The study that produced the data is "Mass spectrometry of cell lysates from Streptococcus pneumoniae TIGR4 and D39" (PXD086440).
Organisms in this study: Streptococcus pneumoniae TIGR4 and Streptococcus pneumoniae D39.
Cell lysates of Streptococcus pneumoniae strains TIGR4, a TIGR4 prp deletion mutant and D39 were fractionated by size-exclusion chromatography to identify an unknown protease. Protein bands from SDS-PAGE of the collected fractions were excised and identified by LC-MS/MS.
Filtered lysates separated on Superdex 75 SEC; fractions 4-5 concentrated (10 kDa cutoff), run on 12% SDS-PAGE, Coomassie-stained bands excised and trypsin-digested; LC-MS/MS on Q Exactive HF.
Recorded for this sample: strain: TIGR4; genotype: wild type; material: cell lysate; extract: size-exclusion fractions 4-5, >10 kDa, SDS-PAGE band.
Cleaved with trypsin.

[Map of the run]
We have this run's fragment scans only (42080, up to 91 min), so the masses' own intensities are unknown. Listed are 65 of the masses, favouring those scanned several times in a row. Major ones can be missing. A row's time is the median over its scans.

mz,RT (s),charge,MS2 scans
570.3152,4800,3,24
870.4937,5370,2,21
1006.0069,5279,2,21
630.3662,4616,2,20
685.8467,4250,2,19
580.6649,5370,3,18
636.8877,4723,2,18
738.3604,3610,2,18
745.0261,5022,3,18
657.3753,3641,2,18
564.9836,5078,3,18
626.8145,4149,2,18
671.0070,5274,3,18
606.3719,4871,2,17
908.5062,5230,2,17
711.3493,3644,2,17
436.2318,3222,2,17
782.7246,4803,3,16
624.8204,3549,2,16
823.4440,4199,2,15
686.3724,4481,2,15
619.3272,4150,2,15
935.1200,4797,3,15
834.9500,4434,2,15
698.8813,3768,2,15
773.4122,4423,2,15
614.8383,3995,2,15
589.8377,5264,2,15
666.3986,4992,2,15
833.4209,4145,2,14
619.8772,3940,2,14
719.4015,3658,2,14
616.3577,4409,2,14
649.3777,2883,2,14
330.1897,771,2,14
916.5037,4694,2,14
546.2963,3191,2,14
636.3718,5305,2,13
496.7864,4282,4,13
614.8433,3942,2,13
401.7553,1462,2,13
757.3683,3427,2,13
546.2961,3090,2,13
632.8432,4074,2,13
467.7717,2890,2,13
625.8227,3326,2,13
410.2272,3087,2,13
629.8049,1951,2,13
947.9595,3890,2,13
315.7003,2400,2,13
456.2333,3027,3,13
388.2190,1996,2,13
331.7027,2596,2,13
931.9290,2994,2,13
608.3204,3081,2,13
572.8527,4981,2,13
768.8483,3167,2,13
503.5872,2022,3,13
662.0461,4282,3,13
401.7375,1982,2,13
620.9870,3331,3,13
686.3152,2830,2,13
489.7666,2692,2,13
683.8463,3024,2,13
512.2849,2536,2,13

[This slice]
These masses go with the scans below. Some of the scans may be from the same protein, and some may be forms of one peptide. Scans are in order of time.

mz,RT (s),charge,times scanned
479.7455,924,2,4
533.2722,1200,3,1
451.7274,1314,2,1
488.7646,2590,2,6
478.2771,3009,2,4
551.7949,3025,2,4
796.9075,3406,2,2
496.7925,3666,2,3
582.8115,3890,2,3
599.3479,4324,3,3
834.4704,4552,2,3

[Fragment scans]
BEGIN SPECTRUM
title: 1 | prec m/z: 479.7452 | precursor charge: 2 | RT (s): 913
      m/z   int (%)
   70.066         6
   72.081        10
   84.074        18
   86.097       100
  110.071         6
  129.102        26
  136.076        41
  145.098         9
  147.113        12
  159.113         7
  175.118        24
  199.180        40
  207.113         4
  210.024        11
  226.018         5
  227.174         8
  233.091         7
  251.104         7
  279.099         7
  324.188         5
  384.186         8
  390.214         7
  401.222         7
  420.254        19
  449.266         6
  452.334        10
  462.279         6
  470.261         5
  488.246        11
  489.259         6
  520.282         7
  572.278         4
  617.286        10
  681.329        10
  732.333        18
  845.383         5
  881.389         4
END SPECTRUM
Peak labels:
  175.118 y1+ +R
  488.246 y4+ +SPE
  617.286 y5+ +E
  845.383 y7+ +LD
  227.174 b2+ +IL
  384.186 y3-NH3+
  324.188 b3-H2O+
  199.180 a2+
  70.066 Imm-P
  86.097 Imm-L/I
Ranked matches:
1) ILDESPER [high]
Protein: Arginine--tRNA ligase (argS, Q04I94)

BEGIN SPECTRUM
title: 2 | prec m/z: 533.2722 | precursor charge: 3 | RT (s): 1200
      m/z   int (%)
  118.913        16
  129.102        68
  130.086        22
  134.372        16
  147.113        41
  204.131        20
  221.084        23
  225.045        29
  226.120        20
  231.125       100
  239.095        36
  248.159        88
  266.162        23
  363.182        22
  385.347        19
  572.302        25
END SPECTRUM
Peak labels:
  147.113 y1+ +K
  248.159 y2+ +T
  363.182 y3+ +D
  266.162 b2+ +KH
  129.102 y1-H2O+
  130.086 y1-NH3+
  572.302 y5-H2O+
Ranked matches:
1) KHPQQEM(ox)IQVDTK [fairly high]
Protein: ATP-dependent Clp protease ATP-binding subunit ClpX (clpX, Q04JH9)

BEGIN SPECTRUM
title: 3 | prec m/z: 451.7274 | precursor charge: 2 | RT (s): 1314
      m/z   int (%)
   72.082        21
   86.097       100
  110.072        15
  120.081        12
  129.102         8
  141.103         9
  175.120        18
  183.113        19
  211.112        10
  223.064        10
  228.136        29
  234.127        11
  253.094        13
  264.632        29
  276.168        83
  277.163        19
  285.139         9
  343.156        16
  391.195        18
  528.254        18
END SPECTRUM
Peak labels:
  175.120 y1+ +R
  276.168 y2+ +T
  391.195 y3+ +D
  528.254 y4+ +H
  264.632 y4++
  228.136 b2+ +IN
  253.094 int HD
  86.097 Imm-L/I
  110.072 Imm-H
  120.081 Imm-F
Ranked matches:
1) INFHDTR [high]
Protein: ATP-dependent Clp protease ATP-binding subunit ClpX (clpX, Q04JH9)

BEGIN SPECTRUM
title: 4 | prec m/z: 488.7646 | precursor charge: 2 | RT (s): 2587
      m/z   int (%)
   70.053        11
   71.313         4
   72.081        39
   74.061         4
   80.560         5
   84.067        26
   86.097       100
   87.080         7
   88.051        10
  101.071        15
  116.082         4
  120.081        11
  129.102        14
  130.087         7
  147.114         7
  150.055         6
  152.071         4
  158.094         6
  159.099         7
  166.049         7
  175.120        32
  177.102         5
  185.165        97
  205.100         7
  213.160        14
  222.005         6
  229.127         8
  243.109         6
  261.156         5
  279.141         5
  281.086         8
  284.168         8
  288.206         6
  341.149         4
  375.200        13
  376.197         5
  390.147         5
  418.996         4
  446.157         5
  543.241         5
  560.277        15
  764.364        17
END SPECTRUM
Peak labels:
  147.114 y1+ +K
  261.156 y2+ +N
  375.200 y3+ +N
  560.277 y5+ +GQ
  764.364 y7+ +GF
  213.160 b2+ +VI
  129.102 y1-H2O+
  130.087 y1-NH3+
  185.165 a2+
  243.109 int QN
  72.081 Imm-V
  86.097 Imm-L/I
  101.071 Imm-Q
  120.081 Imm-F
Ranked matches:
1) VIGFGQNNK [high]
Protein: ATP-dependent Clp protease ATP-binding subunit ClpX (clpX, Q04JH9)

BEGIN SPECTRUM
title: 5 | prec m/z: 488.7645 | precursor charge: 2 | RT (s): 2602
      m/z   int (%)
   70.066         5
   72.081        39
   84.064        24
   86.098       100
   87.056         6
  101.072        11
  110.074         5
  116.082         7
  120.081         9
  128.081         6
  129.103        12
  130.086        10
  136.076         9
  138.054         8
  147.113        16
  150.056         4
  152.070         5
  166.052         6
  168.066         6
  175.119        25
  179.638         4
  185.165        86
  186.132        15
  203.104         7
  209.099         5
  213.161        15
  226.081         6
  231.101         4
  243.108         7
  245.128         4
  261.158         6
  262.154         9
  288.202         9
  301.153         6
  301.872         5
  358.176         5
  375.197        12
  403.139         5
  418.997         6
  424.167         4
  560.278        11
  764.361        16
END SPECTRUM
Same precursor as scan 4 and at about the same time. Recurring here: that scan's b2+, y1+, y2+, y3+, y5+ and y7+.
Peak labels:
  147.113 y1+ +K
  261.158 y2+ +N
  375.197 y3+ +N
  560.278 y5+ +GQ
  764.361 y7+ +GF
  213.161 b2+ +VI
  129.103 y1-H2O+
  130.086 y1-NH3+
  358.176 y3-NH3+
  185.165 a2+
  243.108 int QN
  72.081 Imm-V
  86.098 Imm-L/I
  87.056 Imm-N
  101.072 Imm-Q
  120.081 Imm-F
Ranked matches:
1) VIGFGQNNK [high]
Protein: ATP-dependent Clp protease ATP-binding subunit ClpX (clpX, Q04JH9)

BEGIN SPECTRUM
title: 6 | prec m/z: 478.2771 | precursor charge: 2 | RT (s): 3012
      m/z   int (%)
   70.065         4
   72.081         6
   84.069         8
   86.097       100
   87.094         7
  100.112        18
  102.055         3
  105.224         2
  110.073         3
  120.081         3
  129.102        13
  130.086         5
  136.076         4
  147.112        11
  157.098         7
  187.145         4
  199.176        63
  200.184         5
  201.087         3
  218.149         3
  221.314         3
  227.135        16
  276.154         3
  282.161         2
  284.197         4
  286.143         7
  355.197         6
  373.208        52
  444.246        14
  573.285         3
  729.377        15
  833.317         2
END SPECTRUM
Peak labels:
  147.112 y1+ +K
  276.154 y2+ +E
  373.208 y3+ +P
  444.246 y4+ +A
  573.285 y5+ +E
  729.377 y7+ +GV
  284.197 b3+ +LLG
  129.102 y1-H2O+
  130.086 y1-NH3+
  355.197 y3-H2O+
  157.098 int GV
  201.087 int EA
  70.065 Imm-P
  72.081 Imm-V
  86.097 Imm-L/I
  102.055 Imm-E
Ranked matches:
1) LLGVEAPEK [high]
Protein: Arginine--tRNA ligase (argS, Q04I94)

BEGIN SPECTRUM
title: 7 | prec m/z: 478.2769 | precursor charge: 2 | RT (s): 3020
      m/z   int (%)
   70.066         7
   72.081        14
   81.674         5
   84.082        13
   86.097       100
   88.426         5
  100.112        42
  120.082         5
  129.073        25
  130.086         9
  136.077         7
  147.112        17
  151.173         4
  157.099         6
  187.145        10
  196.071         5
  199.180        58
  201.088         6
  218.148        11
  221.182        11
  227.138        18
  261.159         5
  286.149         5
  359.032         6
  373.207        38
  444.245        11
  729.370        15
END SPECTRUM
Same precursor as scan 6 and at about the same time. Shared peaks include that scan's y1+, y3+, y4+ and y7+.
Peak labels:
  147.112 y1+ +K
  373.207 y3+ +PE
  444.245 y4+ +A
  729.370 y7+ +GVE
  130.086 y1-NH3+
  199.180 a2+
  157.099 int GV
  201.088 int EA
  70.066 Imm-P
  72.081 Imm-V
  84.082 Imm-K-NH3
  86.097 Imm-L/I
Ranked matches:
1) LLGVEAPEK [high]
Protein: Arginine--tRNA ligase (argS, Q04I94)

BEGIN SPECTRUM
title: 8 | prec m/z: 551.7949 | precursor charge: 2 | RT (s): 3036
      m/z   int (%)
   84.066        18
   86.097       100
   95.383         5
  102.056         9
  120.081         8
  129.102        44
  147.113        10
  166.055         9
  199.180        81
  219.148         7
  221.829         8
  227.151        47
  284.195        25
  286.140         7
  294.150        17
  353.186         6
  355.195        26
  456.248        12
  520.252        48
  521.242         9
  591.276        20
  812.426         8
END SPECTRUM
Against scan 6, the neutral mass is about 147.04 Da heavier. Shared peaks include that scan's b3+. Shifted by that mass: scan 6's y1+ to 294.150 (y2+ here), y3+ to 520.252 (y4+ here), y4+ to 591.276 (y5+ here).
Peak labels:
  166.055 y1+ +M(ox)
  294.150 y2+ +K
  520.252 y4+ +PE
  591.276 y5+ +A
  284.195 b3+ +LLG
  456.248 y4-CH4SO+
  199.180 a2+
  286.140 int GVE
  86.097 Imm-L/I
  102.056 Imm-E
Ranked matches:
1) LLGVEAPEKM(ox) [high]
Protein: Arginine--tRNA ligase (argS, Q04I94)

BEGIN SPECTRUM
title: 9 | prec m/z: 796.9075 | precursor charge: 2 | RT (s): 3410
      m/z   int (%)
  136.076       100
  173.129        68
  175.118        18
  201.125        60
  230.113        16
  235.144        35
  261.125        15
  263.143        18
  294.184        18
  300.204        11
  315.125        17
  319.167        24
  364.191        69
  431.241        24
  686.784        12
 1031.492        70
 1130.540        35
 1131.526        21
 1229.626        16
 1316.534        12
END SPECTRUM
Peak labels:
  294.184 y2+ +FK
  431.241 y3+ +H
  1031.492 y9+
  1130.540 y10+ +V
  1229.626 y11+ +V
  201.125 b2+ +SI
  364.191 b3+ +Y
  173.129 a2+
  136.076 Imm-Y
Ranked matches:
1) SIYVVGQEQSAHFK [fairly high]
Protein: Arginine--tRNA ligase (argS, Q04I94)

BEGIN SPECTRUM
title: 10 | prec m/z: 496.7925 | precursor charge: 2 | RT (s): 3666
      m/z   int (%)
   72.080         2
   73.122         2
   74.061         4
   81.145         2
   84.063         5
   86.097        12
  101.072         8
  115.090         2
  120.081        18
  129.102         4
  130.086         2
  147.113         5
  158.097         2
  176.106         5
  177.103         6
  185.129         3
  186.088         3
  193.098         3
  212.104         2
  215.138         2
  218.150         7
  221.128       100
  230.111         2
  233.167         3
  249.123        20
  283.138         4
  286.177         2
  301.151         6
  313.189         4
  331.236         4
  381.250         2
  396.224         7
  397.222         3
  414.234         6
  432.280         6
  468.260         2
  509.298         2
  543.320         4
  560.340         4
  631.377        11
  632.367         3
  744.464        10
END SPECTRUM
Peak labels:
  147.113 y1+ +K
  218.150 y2+ +A
  331.236 y3+ +L
  432.280 y4+ +T
  560.340 y5+ +Q
  631.377 y6+ +A
  744.464 y7+ +L
  249.123 b2+ +TF
  129.102 y1-H2O+
  130.086 y1-NH3+
  543.320 y5-NH3+
  74.061 a1+
  221.128 a2+
  185.129 int LA
  212.104 int QT-H2O
  215.138 int TL
  230.111 int QT
  283.138 int AQT-H2O
  286.177 int TLA
  301.151 int AQT
  313.189 int LAQ
  414.234 int LAQT
  86.097 Imm-L/I
  101.072 Imm-Q
  120.081 Imm-F
Ranked matches:
1) TFLAQTLAK [high]
Protein: ATP-dependent Clp protease ATP-binding subunit ClpX (clpX, Q04JH9)

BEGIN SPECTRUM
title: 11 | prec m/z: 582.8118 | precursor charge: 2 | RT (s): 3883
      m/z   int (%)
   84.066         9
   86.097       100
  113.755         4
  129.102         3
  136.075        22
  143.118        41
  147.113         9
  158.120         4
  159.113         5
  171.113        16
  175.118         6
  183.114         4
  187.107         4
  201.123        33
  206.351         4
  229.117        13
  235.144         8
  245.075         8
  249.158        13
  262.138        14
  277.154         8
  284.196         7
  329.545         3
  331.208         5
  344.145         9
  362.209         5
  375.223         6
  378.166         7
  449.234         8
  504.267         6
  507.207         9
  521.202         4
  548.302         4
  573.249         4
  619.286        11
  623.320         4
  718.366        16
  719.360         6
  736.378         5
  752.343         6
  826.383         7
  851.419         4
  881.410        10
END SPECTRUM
Peak labels:
  147.113 y1+ +K
  262.138 y2+ +D
  375.223 y3+ +I
  504.267 y4+ +E
  619.286 y5+ +D
  718.366 y6+ +V
  881.410 y7+ +Y
  171.113 b2+ +GI
  284.196 b3+ +I
  129.102 y1-H2O+
  143.118 a2+
  201.123 int ID-CO
  229.117 int ID
  245.075 int DE
  249.158 int IY-CO
  277.154 int IY
  344.145 int VDE
  378.166 int YVD
  507.207 int YVDE
  86.097 Imm-L/I
  136.075 Imm-Y
Ranked matches:
1) GIIYVDEIDK [high]
Protein: ATP-dependent Clp protease ATP-binding subunit ClpX (clpX, Q04JH9)

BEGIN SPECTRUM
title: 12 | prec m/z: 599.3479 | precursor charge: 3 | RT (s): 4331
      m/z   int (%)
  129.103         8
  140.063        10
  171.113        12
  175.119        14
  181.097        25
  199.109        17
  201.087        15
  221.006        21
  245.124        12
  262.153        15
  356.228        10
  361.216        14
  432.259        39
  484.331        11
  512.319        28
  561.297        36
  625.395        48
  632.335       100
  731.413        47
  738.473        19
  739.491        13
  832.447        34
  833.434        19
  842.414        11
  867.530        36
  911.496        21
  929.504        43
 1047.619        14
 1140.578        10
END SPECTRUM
Peak labels:
  175.119 y1+ +R
  262.153 y2+ +S
  361.216 y3+ +V
  432.259 y4+ +A
  561.297 y5+ +E
  632.335 y6+ +A
  731.413 y7+ +V
  832.447 y8+ +T
  929.504 y9+ +P
  512.319 b5+
  625.395 b6+ +L
  738.473 b7+ +L
  867.530 b8+ +E
  245.124 y2-NH3+
  911.496 y9-H2O+
  1047.619 b10-H2O+
  171.113 int VA
  181.097 int PT-H2O
  199.109 int PT
  201.087 int AE
Ranked matches:
1) KGNVILLEPTVAEAVSR [high]
Protein: Arginine--tRNA ligase (argS, Q04I94)

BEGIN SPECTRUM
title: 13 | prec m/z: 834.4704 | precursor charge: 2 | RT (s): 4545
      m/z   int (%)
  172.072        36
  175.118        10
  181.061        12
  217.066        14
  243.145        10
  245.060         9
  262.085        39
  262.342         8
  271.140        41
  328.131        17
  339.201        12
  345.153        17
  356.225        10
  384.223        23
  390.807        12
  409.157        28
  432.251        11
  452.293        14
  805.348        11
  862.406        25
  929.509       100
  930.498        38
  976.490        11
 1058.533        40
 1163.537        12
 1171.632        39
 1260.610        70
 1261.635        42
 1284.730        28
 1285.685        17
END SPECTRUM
Against scan 12, this peptide measures about 128.10 Da lighter. The peaks in common include that scan's y1+, y4+ and y9+. Shifted by that mass: that scan's b5+ to 384.223 (b4+ here).
Peak labels:
  175.118 y1+ +R
  432.251 y4+ +AVS
  929.509 y9+
  1058.533 y10+ +E
  1171.632 y11+ +L
  1284.730 y12+ +L
  172.072 b2+ +GN
  271.140 b3+ +V
  384.223 b4+ +I
  243.145 a3+
Ranked matches:
1) GNVILLEPTVAEAVSR [high]
Protein: Arginine--tRNA ligase (argS, Q04I94)

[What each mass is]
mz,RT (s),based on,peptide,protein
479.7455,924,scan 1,ILDESPER,argS
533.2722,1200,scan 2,KHPQQEM(ox)IQVDTK,clpX
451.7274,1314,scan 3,INFHDTR,clpX
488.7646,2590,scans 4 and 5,VIGFGQNNK,clpX
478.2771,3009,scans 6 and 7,LLGVEAPEK,argS
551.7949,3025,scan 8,LLGVEAPEKM(ox),argS
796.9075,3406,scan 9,SIYVVGQEQSAHFK,argS
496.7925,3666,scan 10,TFLAQTLAK,clpX
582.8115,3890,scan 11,GIIYVDEIDK,clpX
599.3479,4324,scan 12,KGNVILLEPTVAEAVSR,argS
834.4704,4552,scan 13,GNVILLEPTVAEAVSR,argS

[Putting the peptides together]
- Scans 1, 6, 7, 8, 9, 12 and 13: 6 peptides of Arginine--tRNA ligase (argS, Q04I94). These scans cover residues 327-340, 376-392, 527-534 and 554-563 of its 563 residues.
- Scans 2, 3, 4, 5, 10 and 11: 5 peptides of ATP-dependent Clp protease ATP-binding subunit ClpX (clpX, Q04JH9). These scans cover residues 96-102, 126-134, 179-188, 229-241 and 266-274 of its 410 residues.